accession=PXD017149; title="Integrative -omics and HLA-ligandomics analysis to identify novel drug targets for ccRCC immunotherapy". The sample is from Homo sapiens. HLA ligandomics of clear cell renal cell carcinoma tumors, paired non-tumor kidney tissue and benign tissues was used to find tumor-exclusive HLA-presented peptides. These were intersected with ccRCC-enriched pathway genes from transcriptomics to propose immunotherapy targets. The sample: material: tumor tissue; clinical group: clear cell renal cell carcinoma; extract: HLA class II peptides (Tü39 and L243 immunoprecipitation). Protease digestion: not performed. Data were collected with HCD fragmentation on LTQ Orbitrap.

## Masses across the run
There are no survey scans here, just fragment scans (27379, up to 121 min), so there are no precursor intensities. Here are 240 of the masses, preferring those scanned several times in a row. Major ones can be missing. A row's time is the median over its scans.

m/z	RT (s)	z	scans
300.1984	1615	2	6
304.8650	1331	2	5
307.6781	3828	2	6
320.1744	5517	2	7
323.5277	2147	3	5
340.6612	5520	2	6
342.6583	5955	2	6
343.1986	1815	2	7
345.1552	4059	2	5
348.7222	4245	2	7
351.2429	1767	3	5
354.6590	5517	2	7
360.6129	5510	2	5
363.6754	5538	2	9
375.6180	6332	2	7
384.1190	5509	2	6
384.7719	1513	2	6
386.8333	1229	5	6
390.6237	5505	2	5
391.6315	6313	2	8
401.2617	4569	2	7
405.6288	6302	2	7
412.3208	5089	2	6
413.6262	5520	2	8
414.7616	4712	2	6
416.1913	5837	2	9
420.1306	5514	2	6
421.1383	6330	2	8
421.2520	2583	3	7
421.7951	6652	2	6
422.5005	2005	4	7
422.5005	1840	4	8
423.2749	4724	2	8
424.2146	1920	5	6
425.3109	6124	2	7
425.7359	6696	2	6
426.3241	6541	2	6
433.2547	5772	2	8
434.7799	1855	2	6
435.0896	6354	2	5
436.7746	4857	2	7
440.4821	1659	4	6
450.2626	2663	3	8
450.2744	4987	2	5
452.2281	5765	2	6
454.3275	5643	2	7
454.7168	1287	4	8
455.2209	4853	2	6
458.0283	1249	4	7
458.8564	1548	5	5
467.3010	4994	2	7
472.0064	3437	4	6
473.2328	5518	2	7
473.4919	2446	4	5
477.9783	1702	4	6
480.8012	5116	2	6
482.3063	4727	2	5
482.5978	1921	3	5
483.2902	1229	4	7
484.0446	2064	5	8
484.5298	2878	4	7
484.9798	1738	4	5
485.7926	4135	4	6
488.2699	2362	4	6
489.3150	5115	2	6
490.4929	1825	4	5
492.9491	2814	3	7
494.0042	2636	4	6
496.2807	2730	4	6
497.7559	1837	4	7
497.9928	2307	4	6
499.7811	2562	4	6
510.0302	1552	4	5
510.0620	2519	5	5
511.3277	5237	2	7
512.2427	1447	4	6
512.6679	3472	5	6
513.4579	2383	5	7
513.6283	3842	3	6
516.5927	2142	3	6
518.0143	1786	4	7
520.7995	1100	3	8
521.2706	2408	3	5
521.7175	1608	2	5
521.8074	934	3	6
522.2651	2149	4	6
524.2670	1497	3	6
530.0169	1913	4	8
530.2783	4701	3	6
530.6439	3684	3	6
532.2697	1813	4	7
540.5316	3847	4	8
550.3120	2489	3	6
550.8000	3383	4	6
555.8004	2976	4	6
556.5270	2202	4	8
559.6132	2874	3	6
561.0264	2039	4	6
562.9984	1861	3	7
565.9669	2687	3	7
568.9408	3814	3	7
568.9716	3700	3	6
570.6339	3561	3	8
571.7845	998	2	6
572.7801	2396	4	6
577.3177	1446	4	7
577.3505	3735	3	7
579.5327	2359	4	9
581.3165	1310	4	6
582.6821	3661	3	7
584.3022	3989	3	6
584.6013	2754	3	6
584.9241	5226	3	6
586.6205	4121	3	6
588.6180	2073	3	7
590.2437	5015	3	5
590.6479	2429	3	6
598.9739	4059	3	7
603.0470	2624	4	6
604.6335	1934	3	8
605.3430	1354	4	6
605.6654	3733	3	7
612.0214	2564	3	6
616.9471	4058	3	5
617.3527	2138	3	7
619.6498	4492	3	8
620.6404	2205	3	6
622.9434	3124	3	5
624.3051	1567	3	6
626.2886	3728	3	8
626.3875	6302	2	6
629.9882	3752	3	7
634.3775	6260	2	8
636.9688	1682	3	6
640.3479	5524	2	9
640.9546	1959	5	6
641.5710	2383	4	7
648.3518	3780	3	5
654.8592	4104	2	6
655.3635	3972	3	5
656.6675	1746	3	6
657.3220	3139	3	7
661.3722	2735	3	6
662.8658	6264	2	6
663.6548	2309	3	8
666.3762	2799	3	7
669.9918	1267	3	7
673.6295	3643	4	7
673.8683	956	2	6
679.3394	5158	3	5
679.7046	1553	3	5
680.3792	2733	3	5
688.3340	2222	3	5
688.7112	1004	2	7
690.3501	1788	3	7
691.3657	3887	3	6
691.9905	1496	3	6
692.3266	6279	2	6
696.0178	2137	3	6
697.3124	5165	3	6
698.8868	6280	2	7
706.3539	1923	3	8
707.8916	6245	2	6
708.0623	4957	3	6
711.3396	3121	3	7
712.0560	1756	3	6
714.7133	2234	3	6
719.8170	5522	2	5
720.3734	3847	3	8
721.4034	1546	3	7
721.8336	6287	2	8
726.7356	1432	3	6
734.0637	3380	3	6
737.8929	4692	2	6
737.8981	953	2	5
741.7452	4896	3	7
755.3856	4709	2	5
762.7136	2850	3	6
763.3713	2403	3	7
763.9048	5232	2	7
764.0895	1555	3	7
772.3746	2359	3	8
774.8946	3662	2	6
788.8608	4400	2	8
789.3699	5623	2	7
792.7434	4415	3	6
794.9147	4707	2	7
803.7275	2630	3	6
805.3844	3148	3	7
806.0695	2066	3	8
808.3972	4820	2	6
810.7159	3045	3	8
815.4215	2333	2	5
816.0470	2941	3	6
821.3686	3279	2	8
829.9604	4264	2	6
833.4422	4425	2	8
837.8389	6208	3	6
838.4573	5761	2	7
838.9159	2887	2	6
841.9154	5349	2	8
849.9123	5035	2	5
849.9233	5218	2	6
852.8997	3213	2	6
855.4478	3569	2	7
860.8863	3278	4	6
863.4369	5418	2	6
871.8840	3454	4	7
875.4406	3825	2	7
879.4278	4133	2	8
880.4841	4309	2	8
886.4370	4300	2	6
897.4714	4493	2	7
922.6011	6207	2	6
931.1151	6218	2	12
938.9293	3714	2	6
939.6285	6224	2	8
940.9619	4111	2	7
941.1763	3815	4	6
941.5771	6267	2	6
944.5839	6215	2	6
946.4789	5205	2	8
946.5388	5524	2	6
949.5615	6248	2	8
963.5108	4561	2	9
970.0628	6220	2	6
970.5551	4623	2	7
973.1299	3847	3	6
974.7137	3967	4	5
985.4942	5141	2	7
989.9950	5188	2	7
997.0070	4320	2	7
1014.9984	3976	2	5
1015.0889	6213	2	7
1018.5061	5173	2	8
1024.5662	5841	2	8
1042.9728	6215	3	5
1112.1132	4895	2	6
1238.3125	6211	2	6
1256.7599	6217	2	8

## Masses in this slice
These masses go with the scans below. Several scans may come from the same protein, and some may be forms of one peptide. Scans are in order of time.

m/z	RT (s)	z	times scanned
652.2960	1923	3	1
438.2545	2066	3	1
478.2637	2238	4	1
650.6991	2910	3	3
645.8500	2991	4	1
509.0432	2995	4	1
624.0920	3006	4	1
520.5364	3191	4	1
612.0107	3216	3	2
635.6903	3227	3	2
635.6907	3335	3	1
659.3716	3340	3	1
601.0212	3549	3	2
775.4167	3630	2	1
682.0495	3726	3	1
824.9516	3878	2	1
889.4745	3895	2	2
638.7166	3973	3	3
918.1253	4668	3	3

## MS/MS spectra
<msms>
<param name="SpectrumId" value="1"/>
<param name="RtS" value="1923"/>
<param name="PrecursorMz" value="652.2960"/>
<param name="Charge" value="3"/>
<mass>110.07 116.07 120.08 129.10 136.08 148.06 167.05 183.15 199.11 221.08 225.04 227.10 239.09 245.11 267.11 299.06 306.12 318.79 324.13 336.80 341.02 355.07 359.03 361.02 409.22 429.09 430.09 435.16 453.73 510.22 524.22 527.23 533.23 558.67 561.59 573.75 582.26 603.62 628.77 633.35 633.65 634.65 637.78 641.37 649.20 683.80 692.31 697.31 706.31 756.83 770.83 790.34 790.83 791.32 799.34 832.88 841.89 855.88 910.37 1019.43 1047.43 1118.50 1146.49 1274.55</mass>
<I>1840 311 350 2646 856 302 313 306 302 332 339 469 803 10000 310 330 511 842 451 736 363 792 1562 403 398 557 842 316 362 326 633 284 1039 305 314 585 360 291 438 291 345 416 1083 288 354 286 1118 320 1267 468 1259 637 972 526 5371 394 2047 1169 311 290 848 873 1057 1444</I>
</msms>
Top candidate: EEQRYTCHVQHEGLPE
Certainty: secure, 99%
Also possible: nothing close
Protein: HLA class I histocompatibility antigen, alpha chain E (HLA-E, P13747) (or a close relative)
Peak annotations: imm. H (110.07); imm. Y (136.08); y1 (148.06); y2-H2O (227.10); y2 (245.11); internal HE (267.11); internal HEG-H2O (306.12); internal HEG (324.13); b8^2 (524.22); b9^2 (573.75); b10-H2O^2 (628.77); b10^2 (637.78); b11-H2O^2 (697.31); b5 (706.31); b12^2 (770.83); b6-NH3 (790.34); b13-NH3^2 (790.83); b13^2 (799.34); b14^2 (855.88); b7 (910.37); a8 (1019.43); b8 (1047.43); a9 (1118.50); b9 (1146.49); b10 (1274.55)

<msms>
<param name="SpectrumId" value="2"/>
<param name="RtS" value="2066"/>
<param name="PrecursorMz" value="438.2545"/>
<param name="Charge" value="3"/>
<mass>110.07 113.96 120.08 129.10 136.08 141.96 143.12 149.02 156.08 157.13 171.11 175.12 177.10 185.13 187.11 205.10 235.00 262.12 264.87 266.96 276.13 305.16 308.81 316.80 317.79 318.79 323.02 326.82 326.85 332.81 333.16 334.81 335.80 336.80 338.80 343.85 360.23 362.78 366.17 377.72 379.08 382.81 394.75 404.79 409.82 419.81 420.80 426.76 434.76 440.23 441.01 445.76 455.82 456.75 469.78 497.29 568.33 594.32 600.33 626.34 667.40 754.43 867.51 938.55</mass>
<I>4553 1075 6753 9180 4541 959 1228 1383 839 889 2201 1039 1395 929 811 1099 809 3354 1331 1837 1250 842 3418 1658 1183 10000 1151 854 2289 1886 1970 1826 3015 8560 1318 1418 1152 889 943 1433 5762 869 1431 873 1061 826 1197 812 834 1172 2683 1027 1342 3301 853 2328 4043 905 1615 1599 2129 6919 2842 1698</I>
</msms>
Top candidate: LGGFALSVAHGRK
Certainty: secure, 99%
Also possible: nothing close
Protein: Tyrosine-protein kinase SYK (SYK, P43405)
Peak annotations: imm. H (110.07); imm. F (120.08); y1-H2O (129.10); a2 (143.12); b2 (171.11); internal GGF (262.12); internal GFA (276.13); internal GGFA (333.16); y3 (360.23); y7^2 (377.72); y9^2 (469.78); y4 (497.29); y5 (568.33); y12^2 (600.33); y6 (667.40); y7 (754.43); y8 (867.51); y9 (938.55)

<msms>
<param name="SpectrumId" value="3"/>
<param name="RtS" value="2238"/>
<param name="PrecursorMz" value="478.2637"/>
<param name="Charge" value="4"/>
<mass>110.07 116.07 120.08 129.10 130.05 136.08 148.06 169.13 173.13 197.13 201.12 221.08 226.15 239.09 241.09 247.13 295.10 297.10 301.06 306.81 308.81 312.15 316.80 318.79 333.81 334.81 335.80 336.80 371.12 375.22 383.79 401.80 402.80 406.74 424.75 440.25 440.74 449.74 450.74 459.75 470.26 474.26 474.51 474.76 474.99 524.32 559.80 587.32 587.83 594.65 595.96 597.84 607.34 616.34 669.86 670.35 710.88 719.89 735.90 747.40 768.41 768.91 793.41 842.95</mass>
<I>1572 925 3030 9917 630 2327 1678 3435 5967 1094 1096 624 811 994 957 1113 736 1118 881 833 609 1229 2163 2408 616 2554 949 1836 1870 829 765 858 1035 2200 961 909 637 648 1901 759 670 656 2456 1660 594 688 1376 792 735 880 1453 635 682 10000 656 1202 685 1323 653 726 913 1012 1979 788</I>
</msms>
Top candidate: KPVDFETKRAYSLKVE
Certainty: secure, 99%
Also possible: nothing close
Protein: Cadherin-11 (CDH11, P55287)
Peak annotations: imm. F (120.08); y1-H2O (130.05); imm. Y (136.08); y1 (148.06); b2 (226.15); y2 (247.13); internal PVD (312.15); y3 (375.22); b4 (440.25); y8-NH3^2 (474.76); b5 (587.32); y15^3 (594.65); y10^2 (597.84); y12^2 (735.90); b13^2 (768.41); b13^2 iso1 (768.91); y13^2 (793.41); y14^2 (842.95)

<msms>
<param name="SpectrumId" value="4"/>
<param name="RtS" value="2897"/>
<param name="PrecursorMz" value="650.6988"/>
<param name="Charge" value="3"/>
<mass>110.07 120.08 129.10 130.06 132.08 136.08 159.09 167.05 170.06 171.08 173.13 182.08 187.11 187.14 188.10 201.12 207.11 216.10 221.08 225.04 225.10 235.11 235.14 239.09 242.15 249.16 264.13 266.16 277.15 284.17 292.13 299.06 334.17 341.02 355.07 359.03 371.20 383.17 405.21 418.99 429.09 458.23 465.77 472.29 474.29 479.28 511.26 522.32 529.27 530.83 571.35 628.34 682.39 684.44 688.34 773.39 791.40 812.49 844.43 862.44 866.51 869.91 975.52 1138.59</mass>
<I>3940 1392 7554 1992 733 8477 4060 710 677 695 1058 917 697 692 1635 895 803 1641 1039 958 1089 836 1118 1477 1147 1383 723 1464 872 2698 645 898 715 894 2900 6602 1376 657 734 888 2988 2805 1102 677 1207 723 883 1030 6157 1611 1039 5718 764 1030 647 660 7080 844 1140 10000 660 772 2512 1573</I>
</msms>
Top candidate: NTKKVIQYLAYVASSHK
Certainty: secure, 99%
Also possible: nothing close
Protein: Myosin-9 (MYH9, P35579)
Peak annotations: imm. H (110.07); y1-H2O (129.10); imm. Y (136.08); a2 (188.10); internal AY-CO (207.11); b2 (216.10); internal SH (225.10); internal AY (235.11); internal IQ (242.15); internal YL-CO (249.16); internal QY-CO (264.13); y2-H2O (266.16); internal YL (277.15); y2 (284.17); internal QY (292.13); internal AYV (334.17); y3 (371.20); internal ASSH (383.17); internal IQY (405.21); y4 (458.23); b4 (472.29); b8-H2O^2 (479.28); y5-H2O (511.26); y5 (529.27); b5 (571.35); y6 (628.34); b6 (684.44); y7-H2O (773.39); y7 (791.40); b7 (812.49); y8-H2O (844.43); y8 (862.44); y9 (975.52); y10 (1138.59)

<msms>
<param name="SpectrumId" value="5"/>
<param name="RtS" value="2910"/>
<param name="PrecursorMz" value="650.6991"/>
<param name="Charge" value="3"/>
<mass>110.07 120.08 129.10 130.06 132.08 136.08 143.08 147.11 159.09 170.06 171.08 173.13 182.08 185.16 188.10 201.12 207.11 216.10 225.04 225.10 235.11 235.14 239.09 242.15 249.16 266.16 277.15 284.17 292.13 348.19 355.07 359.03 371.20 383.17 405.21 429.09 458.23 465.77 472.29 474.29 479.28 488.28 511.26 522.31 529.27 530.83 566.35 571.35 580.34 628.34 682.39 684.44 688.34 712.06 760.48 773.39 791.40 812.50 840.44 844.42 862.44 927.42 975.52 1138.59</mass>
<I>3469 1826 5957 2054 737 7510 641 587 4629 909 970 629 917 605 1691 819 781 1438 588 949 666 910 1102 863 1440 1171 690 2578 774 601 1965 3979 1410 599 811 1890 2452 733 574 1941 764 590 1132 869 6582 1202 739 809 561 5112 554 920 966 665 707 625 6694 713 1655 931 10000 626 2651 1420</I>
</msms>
Same precursor as scan 4 and at about the same time. Recurring here: scan 4's y3, y4, y5, y6, y7, y8, y9 and y10.
Top candidate: NTKKVIQYLAYVASSHK
Certainty: secure, 99%
Also possible: nothing close
Protein: Myosin-9 (MYH9, P35579)
Peak annotations: imm. H (110.07); y1-H2O (129.10); imm. Y (136.08); y1 (147.11); a2 (188.10); internal AY-CO (207.11); b2 (216.10); internal SH (225.10); internal AY (235.11); internal IQ (242.15); internal YL-CO (249.16); y2-H2O (266.16); internal YL (277.15); y2 (284.17); internal QY (292.13); internal YLA (348.19); y3 (371.20); internal ASSH (383.17); internal IQY (405.21); y4 (458.23); b4 (472.29); b8-H2O^2 (479.28); b8^2 (488.28); y5-H2O (511.26); y5 (529.27); b5 (571.35); b10^2 (580.34); y6 (628.34); b6 (684.44); y7-H2O (773.39); y7 (791.40); b7 (812.50); y8-H2O (844.42); y8 (862.44); y9 (975.52); y10 (1138.59)

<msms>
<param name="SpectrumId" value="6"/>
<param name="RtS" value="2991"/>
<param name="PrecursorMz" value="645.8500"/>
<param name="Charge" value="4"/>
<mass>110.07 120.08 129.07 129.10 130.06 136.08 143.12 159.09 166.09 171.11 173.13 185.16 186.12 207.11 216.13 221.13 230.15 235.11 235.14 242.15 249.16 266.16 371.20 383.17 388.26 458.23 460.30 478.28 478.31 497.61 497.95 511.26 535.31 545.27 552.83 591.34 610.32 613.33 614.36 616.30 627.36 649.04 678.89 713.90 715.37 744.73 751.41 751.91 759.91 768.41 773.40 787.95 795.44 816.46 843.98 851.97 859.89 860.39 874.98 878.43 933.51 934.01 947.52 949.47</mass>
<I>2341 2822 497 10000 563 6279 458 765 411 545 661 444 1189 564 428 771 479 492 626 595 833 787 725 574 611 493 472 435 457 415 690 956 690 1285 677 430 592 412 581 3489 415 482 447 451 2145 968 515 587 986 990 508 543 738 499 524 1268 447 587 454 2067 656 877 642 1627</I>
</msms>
Top candidate: GAGKTENTKKVIQYLAYVASSHKS
Certainty: probable, 90%
Also possible: nothing close
Protein: Myosin-9 (MYH9, P35579)
Peak annotations: imm. H (110.07); b2 (129.07); imm. Y (136.08); y2-H2O (216.13); y3 (371.20); internal ASSH (383.17); y4 (458.23); y5 (545.27); b12^2 (614.36); y6 (616.30); y7 (715.37); b14-NH3^2 (751.41); b14-NH3^2 iso1 (751.91); b14^2 (759.91); b15^2 (816.46); b16^2 (851.97); y8 (878.43); b17^2 (933.51); b17^2 iso1 (934.01); y9 (949.47)

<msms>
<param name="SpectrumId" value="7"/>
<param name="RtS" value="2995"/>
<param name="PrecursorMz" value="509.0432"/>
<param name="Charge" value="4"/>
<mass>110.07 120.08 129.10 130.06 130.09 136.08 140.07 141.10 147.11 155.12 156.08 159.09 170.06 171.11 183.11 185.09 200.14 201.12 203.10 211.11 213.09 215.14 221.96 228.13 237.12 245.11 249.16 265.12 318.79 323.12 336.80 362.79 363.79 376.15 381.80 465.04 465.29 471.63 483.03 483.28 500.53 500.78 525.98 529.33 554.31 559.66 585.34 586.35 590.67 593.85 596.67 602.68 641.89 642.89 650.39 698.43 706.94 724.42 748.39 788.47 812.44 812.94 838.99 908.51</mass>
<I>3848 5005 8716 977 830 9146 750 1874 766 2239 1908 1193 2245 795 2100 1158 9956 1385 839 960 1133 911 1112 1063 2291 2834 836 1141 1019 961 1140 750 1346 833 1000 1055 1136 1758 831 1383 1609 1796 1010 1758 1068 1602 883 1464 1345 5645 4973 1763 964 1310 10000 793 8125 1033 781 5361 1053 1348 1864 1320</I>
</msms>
Top candidate: NIETYLLEKSRAIRQAK
Certainty: secure, 99%
Also possible: nothing close
Protein: Myosin-9 (MYH9, P35579) (or a close relative)
Peak annotations: y1-H2O (129.10); y1-NH3 (130.09); imm. Y (136.08); y1 (147.11); a2 (200.14); y2-NH3 (201.12); b2-NH3 (211.11); b2 (228.13); internal TY-CO (237.12); internal TY (265.12); y8^2 (465.29); y12^3 (471.63); y13^3 (525.98); y9^2 (529.33); y14^3 (559.66); y10-NH3^2 (585.34); y10^2 (593.85); y15^3 (602.68); y11-NH3^2 (641.89); y11^2 (650.39); y12-NH3^2 (698.43); y12^2 (706.94); y13^2 (788.47); y14^2 (838.99); b15^2 (908.51)

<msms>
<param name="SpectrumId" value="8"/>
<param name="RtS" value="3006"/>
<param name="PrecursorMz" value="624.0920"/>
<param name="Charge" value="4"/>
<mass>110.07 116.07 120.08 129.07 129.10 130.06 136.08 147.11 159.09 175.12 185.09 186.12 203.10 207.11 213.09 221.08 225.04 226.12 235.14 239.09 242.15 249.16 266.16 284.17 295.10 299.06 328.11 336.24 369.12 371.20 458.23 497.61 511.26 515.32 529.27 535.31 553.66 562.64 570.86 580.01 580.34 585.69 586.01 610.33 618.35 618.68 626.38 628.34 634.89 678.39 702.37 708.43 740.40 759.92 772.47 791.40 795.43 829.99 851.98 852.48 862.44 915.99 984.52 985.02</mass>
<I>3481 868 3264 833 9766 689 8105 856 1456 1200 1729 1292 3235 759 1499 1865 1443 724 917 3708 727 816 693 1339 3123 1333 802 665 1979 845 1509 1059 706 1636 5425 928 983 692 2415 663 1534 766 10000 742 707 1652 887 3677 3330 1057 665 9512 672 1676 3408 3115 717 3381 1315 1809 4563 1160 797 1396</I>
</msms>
Relative to scan 6, the neutral mass is about 87.03 Da lighter. Recurring here: scan 6's b2, b14^2 and b16^2. Moved by the same mass: that scan's y3 to 284.17 (y2 here), y4 to 371.20 (y3 here), y5 to 458.23 (y4 here), y6 to 529.27 (y5 here), y7 to 628.34 (y6 here).
Top candidate: GAGKTENTKKVIQYLAYVASSHK
Certainty: secure, 99%
Also possible: nothing close
Protein: Myosin-9 (MYH9, P35579)
Peak annotations: imm. H (110.07); b2 (129.07); y1-H2O (129.10); imm. Y (136.08); y1 (147.11); y2-H2O (266.16); y2 (284.17); y3 (371.20); y4 (458.23); y5-H2O (511.26); y5 (529.27); y6-H2O (610.33); y6 (628.34); b13^2 (678.39); b14^2 (759.92); y7 (791.40); y14-NH3^2 (795.43); b16^2 (851.98); b16^2 iso1 (852.48); y8 (862.44)

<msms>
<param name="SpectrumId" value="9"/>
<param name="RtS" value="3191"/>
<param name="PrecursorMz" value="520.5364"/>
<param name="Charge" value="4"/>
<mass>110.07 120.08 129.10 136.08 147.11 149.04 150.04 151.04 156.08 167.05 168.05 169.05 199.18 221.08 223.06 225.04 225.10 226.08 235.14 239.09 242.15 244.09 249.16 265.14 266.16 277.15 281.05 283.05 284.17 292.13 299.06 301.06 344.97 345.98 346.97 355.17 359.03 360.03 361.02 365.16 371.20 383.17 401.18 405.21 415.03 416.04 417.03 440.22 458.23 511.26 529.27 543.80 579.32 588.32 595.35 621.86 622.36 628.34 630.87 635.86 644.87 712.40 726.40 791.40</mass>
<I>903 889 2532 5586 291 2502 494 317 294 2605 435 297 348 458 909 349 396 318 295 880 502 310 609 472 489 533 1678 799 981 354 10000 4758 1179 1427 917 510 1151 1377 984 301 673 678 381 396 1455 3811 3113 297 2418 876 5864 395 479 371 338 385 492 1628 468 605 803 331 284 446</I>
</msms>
Compared with scan 5, the neutral mass is about 129.04 Da heavier. The peaks in common include that scan's y1, y2, y3, y4, y5, y6 and y7. Moved by the same mass, divided by the ion's charge: that scan's b10^2 to 644.87 (b11^2 here).
Top candidate: ENTKKVIQYLAYVASSHK
Certainty: probable, 90%
Also possible: nothing close
Protein: Myosin-9 (MYH9, P35579)
Peak annotations: imm. H (110.07); y1-H2O (129.10); imm. Y (136.08); y1 (147.11); b2-H2O (226.08); b2 (244.09); y5^2 (265.14); y2-H2O (266.16); y2 (284.17); y3 (371.20); internal ASSH (383.17); internal IQY (405.21); y4-H2O (440.22); y4 (458.23); y5-H2O (511.26); y5 (529.27); b9-H2O^2 (543.80); y6 (628.34); b11-H2O^2 (635.86); b11^2 (644.87); b12^2 (726.40); y7 (791.40)

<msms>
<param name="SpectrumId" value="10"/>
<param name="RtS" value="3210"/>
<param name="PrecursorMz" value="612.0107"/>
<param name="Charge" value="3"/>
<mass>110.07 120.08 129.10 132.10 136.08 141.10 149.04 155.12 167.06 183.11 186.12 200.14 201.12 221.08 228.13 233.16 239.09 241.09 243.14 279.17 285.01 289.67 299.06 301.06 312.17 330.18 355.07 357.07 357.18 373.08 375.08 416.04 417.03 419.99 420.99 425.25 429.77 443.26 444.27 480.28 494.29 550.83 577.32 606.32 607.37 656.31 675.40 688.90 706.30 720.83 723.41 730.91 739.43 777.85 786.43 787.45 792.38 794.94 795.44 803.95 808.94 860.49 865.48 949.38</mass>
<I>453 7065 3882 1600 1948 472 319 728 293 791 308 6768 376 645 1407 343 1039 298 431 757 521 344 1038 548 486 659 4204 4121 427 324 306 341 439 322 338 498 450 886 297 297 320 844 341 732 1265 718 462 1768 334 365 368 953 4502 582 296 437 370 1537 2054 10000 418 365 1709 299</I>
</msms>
Compared with scan 7, this peptide measures about 199.13 Da lighter. The peaks in common include that scan's b2. Moved by the same mass, divided by the ion's charge: scan 7's y9^2 to 429.77 (y7^2 here), y10^2 to 494.29 (y8^2 here), y11^2 to 550.83 (y9^2 here), y12^2 to 607.37 (y10^2 here), y13^2 to 688.90 (y11^2 here).
Top candidate: NIETYLLEKSRAIRQ
Certainty: secure, 99%
Also possible: nothing close
Protein: Myosin-9 (MYH9, P35579) (or a close relative)
Peak annotations: imm. Y (136.08); a2 (200.14); b2 (228.13); b3 (357.18); y7^2 (429.77); y8^2 (494.29); y9^2 (550.83); y10^2 (607.37); y11^2 (688.90); y12-NH3^2 (730.91); y12^2 (739.43); y13-H2O^2 (794.94); y13-NH3^2 (795.44); y13^2 (803.95); y14^2 (860.49)

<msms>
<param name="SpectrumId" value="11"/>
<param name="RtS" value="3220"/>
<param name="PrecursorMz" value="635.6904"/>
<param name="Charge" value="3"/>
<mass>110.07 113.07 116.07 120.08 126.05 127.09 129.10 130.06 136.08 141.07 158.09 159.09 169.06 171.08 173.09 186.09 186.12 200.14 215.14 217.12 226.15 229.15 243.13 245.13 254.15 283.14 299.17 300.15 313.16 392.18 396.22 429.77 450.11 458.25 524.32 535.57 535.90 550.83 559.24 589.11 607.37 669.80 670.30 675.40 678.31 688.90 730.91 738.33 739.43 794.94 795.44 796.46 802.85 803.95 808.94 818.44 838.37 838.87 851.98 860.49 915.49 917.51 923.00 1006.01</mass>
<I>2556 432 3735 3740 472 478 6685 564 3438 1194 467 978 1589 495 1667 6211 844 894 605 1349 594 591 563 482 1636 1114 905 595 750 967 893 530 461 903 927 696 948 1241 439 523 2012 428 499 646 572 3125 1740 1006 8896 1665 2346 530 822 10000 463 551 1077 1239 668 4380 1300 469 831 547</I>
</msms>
Relative to scan 10, this peptide measures about 71.04 Da heavier. The peaks in common include scan 10's y7^2, y9^2, y10^2, y11^2, y12^2, y13^2 and y14^2. Moved by the same mass: scan 10's b2 to 299.17 (b3 here).
Top candidate: ANIETYLLEKSRAIRQ
Certainty: secure, 99%
Also possible: nothing close
Protein: Myosin-9 (MYH9, P35579) (or a close relative)
Peak annotations: imm. Y (136.08); a2 (158.09); b2-NH3 (169.06); b2 (186.09); internal IE-CO (215.14); internal IE (243.13); b3 (299.17); y7^2 (429.77); y9^2 (550.83); y10^2 (607.37); y11^2 (688.90); y12-NH3^2 (730.91); y12^2 (739.43); y13-H2O^2 (794.94); y13-NH3^2 (795.44); y13^2 (803.95); y14-NH3^2 (851.98); y14^2 (860.49); y15^2 (917.51)

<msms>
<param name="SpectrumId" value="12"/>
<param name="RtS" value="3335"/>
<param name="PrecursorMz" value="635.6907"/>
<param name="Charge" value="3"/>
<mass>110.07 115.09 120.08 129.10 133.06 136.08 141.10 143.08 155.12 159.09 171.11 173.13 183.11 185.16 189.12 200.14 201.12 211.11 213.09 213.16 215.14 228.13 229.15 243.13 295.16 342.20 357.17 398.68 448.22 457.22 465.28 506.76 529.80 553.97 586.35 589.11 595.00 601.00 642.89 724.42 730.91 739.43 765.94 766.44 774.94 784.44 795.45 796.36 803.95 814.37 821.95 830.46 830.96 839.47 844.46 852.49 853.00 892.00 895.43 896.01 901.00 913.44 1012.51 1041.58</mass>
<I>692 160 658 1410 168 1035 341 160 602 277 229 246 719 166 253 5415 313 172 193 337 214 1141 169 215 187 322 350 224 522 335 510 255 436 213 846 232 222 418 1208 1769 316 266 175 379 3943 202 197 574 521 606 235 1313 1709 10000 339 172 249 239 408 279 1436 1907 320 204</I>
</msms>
Against scan 10, the neutral mass is about 71.04 Da heavier. The peaks in common include that scan's b2 and b3. Shifted by that mass, divided by the ion's charge: scan 10's y7^2 to 465.28 (y8^2 here), y8^2 to 529.80 (y9^2 here), y9^2 to 586.35 (y10^2 here), y10^2 to 642.89 (y11^2 here), y11^2 to 724.42 (y12^2 here).
Top candidate: NIETYLLEKSRAIRQA
Certainty: secure, 99%
Also possible: nothing close
Protein: Myosin-9 (MYH9, P35579) (or a close relative)
Peak annotations: imm. Y (136.08); a2 (200.14); b2-NH3 (211.11); internal IE-CO (215.14); b2 (228.13); internal IE (243.13); b3 (357.17); y8^2 (465.28); y9^2 (529.80); y10^2 (586.35); y11^2 (642.89); y12^2 (724.42); y13-H2O^2 (765.94); y13^2 (774.94); y7-NH3 (784.44); y14-H2O^2 (830.46); y14-NH3^2 (830.96); y14^2 (839.47); y15^2 (896.01); y9-NH3 (1041.58)

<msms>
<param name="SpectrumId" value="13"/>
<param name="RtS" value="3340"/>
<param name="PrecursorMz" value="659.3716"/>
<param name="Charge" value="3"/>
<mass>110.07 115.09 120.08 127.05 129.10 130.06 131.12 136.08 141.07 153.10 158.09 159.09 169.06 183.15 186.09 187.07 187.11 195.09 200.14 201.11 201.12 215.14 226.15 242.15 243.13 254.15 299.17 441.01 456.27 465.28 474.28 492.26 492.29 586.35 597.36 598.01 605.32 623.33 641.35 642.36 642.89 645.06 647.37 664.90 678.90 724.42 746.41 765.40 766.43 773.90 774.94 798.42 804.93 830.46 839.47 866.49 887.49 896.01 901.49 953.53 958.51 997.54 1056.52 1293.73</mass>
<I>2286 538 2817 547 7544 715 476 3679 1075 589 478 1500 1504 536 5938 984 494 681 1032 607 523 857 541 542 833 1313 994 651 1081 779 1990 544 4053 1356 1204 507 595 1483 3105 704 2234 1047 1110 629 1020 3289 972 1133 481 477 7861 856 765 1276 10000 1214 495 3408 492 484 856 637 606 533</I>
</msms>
Relative to scan 12, the neutral mass is about 71.04 Da heavier. Recurring here: that scan's y8^2, y10^2, y11^2, y12^2, y13^2, y14^2 and y15^2. Moved by the same mass: scan 12's b2 to 299.17 (b3 here).
Top candidate: ANIETYLLEKSRAIRQA
Certainty: probable, 90%
Also possible: nothing close
Protein: Myosin-9 (MYH9, P35579) (or a close relative)
Peak annotations: imm. Y (136.08); a2 (158.09); b2-NH3 (169.06); b2 (186.09); internal IE-CO (215.14); internal IE (243.13); b3 (299.17); y8^2 (465.28); y10^2 (586.35); y11^2 (642.89); y12^2 (724.42); y13-NH3^2 (766.43); y13^2 (774.94); y14-H2O^2 (830.46); y14^2 (839.47); y15-NH3^2 (887.49); y15^2 (896.01)

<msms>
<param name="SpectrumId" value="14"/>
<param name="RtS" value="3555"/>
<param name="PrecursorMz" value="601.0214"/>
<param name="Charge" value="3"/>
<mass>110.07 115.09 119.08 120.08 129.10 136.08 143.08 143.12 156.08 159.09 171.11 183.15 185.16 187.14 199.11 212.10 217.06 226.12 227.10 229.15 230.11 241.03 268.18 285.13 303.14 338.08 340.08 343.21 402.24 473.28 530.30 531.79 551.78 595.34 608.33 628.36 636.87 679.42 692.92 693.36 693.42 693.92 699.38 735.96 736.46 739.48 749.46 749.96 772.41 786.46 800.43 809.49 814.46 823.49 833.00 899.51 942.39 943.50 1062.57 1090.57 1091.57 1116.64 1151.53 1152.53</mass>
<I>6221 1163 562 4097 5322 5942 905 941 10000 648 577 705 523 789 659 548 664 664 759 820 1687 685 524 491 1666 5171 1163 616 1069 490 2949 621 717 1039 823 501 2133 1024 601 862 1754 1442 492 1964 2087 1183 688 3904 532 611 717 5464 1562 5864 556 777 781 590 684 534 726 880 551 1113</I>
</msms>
Top candidate: KRIVIEYVDRIIFH
Certainty: secure, 99%
Also possible: nothing close
Protein: Complement factor I (CFI, P05156)
Peak annotations: imm. H (110.07); imm. F (120.08); imm. Y (136.08); y1 (156.08); b2-NH3 (268.18); y2-H2O (285.13); y2 (303.14); y5^2 (343.21); y8^2 (531.79); p-NH3^3 (595.34); b10-NH3^2 (628.36); b10^2 (636.87); b11^2 (693.42); b6 (739.48); b12^2 (749.96); y6 (800.43); b13^2 (823.49); y7 (899.51); y8 (1062.57); b9 (1116.64)

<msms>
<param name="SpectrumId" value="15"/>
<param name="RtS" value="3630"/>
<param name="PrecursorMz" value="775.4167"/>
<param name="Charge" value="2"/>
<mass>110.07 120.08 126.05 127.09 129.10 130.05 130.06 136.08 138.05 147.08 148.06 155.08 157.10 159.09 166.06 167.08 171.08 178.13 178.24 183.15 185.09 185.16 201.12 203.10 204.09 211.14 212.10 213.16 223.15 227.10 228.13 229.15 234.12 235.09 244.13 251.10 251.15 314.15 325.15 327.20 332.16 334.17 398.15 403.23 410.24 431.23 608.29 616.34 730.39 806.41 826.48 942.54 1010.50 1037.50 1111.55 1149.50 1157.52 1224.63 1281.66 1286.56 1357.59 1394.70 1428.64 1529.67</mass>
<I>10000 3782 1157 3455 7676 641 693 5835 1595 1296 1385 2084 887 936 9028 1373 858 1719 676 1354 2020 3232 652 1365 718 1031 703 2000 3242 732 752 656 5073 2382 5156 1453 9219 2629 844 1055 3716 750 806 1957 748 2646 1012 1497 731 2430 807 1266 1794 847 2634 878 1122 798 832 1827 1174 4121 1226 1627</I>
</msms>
Top candidate: VINPYKNLPIYSE
Certainty: probable, 90%
Also possible: nothing close
Protein: Myosin-9 (MYH9, P35579) (or a close relative)
Peak annotations: y1-H2O (130.05); imm. Y (136.08); y1 (148.06); a2 (185.16); b2 (213.16); y2 (235.09); b3 (327.20); y3 (398.15); y5 (608.29); b8 (942.54)

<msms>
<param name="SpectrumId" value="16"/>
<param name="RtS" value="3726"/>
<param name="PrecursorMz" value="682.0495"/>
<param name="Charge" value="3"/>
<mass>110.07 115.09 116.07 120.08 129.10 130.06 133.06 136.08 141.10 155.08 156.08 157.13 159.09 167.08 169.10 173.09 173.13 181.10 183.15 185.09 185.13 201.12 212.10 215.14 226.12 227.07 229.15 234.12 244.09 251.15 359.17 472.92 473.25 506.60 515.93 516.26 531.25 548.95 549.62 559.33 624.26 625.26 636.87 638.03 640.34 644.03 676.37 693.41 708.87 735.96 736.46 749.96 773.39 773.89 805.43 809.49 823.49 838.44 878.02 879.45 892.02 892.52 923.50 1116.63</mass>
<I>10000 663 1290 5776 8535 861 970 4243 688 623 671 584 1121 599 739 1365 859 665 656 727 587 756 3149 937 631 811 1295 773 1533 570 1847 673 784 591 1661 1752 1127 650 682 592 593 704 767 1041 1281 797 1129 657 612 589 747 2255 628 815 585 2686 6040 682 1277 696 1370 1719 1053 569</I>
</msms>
Compared with scan 14, the neutral mass is about 243.08 Da heavier. Shared peaks include that scan's b9, b10^2, b11^2, b12^2 and b13^2.
Top candidate: KRIVIEYVDRIIFHEN
Certainty: probable, 90%
Also possible: nothing close
Protein: Complement factor I (CFI, P05156)
Peak annotations: imm. H (110.07); imm. F (120.08); y1 (133.06); imm. Y (136.08); y2-H2O (244.09); y13^3 (549.62); b10^2 (636.87); p-NH3^3 (676.37); b11^2 (693.41); b12^2 (749.96); b13^2 (823.49); b14^2 (892.02); b14^2 iso1 (892.52); b9 (1116.63)

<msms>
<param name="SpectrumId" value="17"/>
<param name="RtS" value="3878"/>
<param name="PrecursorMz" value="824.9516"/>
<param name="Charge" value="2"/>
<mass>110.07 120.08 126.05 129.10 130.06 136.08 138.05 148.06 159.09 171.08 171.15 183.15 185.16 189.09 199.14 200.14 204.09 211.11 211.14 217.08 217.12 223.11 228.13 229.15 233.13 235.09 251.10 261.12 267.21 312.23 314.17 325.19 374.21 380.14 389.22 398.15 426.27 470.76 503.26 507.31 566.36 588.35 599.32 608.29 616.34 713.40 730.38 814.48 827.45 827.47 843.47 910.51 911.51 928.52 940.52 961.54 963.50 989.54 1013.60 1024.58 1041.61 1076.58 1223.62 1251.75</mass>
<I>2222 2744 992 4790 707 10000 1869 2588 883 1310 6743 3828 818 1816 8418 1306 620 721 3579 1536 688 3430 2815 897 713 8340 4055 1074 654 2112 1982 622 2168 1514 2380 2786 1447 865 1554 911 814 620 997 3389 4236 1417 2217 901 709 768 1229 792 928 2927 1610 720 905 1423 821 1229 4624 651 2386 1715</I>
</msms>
Against scan 15, the neutral mass is about 99.07 Da heavier. Recurring here: scan 15's y1, y2, y3 and y5. Shifted by that mass: scan 15's b2 to 312.23 (b3 here), b3 to 426.27 (b4 here), b8 to 1041.61 (b9 here).
Top candidate: VVINPYKNLPIYSE
Certainty: secure, 99%
Also possible: nothing close
Protein: Myosin-9 (MYH9, P35579) (or a close relative)
Peak annotations: imm. Y (136.08); y1 (148.06); a2 (171.15); internal LP-CO (183.15); b2 (199.14); internal IN-CO (200.14); internal LP (211.14); y2-H2O (217.08); internal YS-CO (223.11); internal IN (228.13); internal PY-CO (233.13); y2 (235.09); internal YS (251.10); internal PY (261.12); b3 (312.23); internal INP (325.19); internal PIY (374.21); y3-H2O (380.14); internal PYK (389.22); y3 (398.15); b4 (426.27); internal NPYK (503.26); y5 (608.29); internal PYKNL (616.34); b7 (814.48); b8-H2O (910.51); b8 (928.52); y8 (963.50); a9 (1013.60); b9-NH3 (1024.58); b9 (1041.61); y10 (1223.62); b11 (1251.75)

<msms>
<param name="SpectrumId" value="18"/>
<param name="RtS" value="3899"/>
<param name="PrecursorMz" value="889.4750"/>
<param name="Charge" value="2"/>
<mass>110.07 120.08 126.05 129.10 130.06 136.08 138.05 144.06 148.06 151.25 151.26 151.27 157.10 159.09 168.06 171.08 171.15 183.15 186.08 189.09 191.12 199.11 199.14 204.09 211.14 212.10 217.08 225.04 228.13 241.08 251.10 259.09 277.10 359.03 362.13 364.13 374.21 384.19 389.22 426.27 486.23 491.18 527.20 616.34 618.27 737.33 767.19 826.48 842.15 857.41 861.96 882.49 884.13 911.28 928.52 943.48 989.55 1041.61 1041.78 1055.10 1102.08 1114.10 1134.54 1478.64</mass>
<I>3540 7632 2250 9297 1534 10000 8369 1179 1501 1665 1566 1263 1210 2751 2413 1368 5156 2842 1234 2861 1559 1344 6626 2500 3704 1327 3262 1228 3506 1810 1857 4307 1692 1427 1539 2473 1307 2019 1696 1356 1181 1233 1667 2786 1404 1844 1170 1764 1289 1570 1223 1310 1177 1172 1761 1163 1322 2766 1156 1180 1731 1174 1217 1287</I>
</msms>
Relative to scan 17, the neutral mass is about 129.05 Da heavier. Recurring here: scan 17's b2, b4, b8, b9 and y1. Shifted by that mass: scan 17's y2 to 364.13 (y3 here), y3 to 527.20 (y4 here), y5 to 737.33 (y6 here).
Top candidate: VVINPYKNLPIYSEE
Certainty: secure, 99%
Also possible: nothing close
Protein: Myosin-9 (MYH9, P35579)
Peak annotations: imm. Y (136.08); y1 (148.06); a2 (171.15); b2 (199.14); y2-H2O (259.09); y2 (277.10); y3 (364.13); internal PIY (374.21); internal PYK (389.22); b4 (426.27); y4 (527.20); internal PYKNL (616.34); y6 (737.33); b8 (928.52); b9 (1041.61)

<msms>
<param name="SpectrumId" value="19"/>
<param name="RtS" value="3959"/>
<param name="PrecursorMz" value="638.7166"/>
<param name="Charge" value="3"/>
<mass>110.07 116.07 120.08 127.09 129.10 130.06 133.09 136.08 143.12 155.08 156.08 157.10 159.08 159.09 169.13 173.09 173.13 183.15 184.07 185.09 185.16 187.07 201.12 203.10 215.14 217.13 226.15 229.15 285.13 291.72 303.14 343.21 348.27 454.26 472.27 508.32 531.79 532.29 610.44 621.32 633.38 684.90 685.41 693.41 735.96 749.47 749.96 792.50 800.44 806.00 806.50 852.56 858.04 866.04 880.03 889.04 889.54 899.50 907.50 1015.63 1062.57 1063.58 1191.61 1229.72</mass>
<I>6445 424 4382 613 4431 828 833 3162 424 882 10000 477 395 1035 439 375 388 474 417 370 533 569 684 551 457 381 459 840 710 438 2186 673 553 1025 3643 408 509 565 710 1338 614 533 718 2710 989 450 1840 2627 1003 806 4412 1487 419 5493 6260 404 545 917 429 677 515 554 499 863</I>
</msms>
Against scan 14, this peptide measures about 113.09 Da heavier. The peaks in common include scan 14's y1, y2, y5^2, y6, y7, y8 and y8^2. Shifted by that mass, divided by the ion's charge: that scan's b6 to 852.56 (b7 here), b9 to 1229.72 (b10 here), b10^2 to 693.41 (b11^2 here), b11^2 to 749.96 (b12^2 here), b12^2 to 806.50 (b13^2 here).
Top candidate: LKRIVIEYVDRIIFH
Certainty: secure, 99%
Also possible: nothing close
Protein: Complement factor I (CFI, P05156)
Peak annotations: imm. H (110.07); imm. F (120.08); imm. Y (136.08); y1 (156.08); y2-H2O (285.13); y2 (303.14); y5^2 (343.21); b8^2 (508.32); y8^2 (531.79); y8^2 iso1 (532.29); b5 (610.44); b11-NH3^2 (684.90); y5 (685.41); b11^2 (693.41); b12^2 (749.96); y6 (800.44); b13^2 (806.50); b7 (852.56); b14^2 (880.03); y7 (899.50); b8 (1015.63); y8 (1062.57); y8 iso1 (1063.58); y9 (1191.61); b10 (1229.72)

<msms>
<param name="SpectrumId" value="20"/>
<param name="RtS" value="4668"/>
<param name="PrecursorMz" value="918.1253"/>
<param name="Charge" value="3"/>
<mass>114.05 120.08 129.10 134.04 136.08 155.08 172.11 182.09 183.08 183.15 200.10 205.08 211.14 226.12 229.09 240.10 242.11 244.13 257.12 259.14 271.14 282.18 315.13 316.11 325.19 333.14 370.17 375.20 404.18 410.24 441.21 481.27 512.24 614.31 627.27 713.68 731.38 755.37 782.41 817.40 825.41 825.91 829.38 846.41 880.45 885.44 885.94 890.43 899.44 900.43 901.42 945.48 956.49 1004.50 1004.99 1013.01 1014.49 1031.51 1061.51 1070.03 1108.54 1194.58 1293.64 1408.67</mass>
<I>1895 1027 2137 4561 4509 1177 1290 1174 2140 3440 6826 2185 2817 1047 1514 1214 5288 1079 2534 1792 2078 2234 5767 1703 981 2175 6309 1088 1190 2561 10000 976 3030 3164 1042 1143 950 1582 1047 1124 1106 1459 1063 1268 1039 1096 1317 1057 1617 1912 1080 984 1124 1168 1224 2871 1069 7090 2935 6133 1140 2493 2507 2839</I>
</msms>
Top candidate: [+42.0106]-AQQAADKYLYVDKNFINNPLAQAD
Certainty: secure, 99%
Also possible: nothing close
Protein: Myosin-9 (MYH9, P35579)
Peak annotations: b1 (114.05); imm. F (120.08); y1 (134.04); imm. Y (136.08); internal QA-CO (172.11); internal PL-CO (183.15); internal QA (200.10); y2 (205.08); internal PL (211.14); internal NN (229.09); b2 (242.11); internal DK (244.13); internal QQ (257.12); internal QAA (271.14); internal PLA (282.18); y3-H2O (315.13); y3-NH3 (316.11); internal NPL (325.19); y3 (333.14); b3 (370.17); internal NFI (375.20); y4 (404.18); internal PLAQ (410.24); b4 (441.21); internal PLAQA (481.27); b5 (512.24); y6 (614.31); b6 (627.27); b7 (755.37); b14-NH3^2 (817.40); b14^2 (825.91); b15-H2O^2 (890.43); b15^2 (899.44); b17-NH3^2 (1004.50); b17^2 (1013.01); b9-NH3 (1014.49); b9 (1031.51); b18-NH3^2 (1061.51); b18^2 (1070.03); b10 (1194.58); b11 (1293.64); b12 (1408.67)

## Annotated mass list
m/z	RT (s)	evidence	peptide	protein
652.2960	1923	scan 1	EEQRYTCHVQHEGLPE	HLA-E (or a close relative)
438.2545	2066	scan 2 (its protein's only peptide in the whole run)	LGGFALSVAHGRK	SYK (rests on one peptide)
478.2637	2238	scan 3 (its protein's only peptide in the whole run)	KPVDFETKRAYSLKVE	CDH11 (rests on one peptide)
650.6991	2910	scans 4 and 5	NTKKVIQYLAYVASSHK	MYH9
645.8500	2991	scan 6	GAGKTENTKKVIQYLAYVASSHKS	MYH9
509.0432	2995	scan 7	NIETYLLEKSRAIRQAK	MYH9 (or a close relative)
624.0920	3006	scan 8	GAGKTENTKKVIQYLAYVASSHK	MYH9
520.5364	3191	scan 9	ENTKKVIQYLAYVASSHK	MYH9
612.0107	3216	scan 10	NIETYLLEKSRAIRQ	MYH9 (or a close relative)
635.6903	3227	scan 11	ANIETYLLEKSRAIRQ	MYH9 (or a close relative)
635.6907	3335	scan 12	NIETYLLEKSRAIRQA	MYH9 (or a close relative)
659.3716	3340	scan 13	ANIETYLLEKSRAIRQA	MYH9 (or a close relative)
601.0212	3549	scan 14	KRIVIEYVDRIIFH	CFI
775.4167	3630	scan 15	VINPYKNLPIYSE	MYH9 (or a close relative)
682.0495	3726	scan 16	KRIVIEYVDRIIFHEN	CFI
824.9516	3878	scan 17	VVINPYKNLPIYSE	MYH9 (or a close relative)
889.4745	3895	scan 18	VVINPYKNLPIYSEE	MYH9
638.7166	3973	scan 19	LKRIVIEYVDRIIFH	CFI
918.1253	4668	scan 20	[+42.0106]-AQQAADKYLYVDKNFINNPLAQAD	MYH9

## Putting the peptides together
- Scans 4, 5, 6, 7, 8, 9, 10, 11, 12, 13, 15, 17, 18 and 20: 13 peptides of Myosin-9 (MYH9, P35579). These scans cover residues 2-25, 119-133, 177-200 and 252-269 of its 1960 residues. 7 of the peptides could also come from a close relative.
- Scans 14, 16 and 19: 3 peptides of Complement factor I (CFI, P05156). These scans cover residues 404-420 of its 583 residues.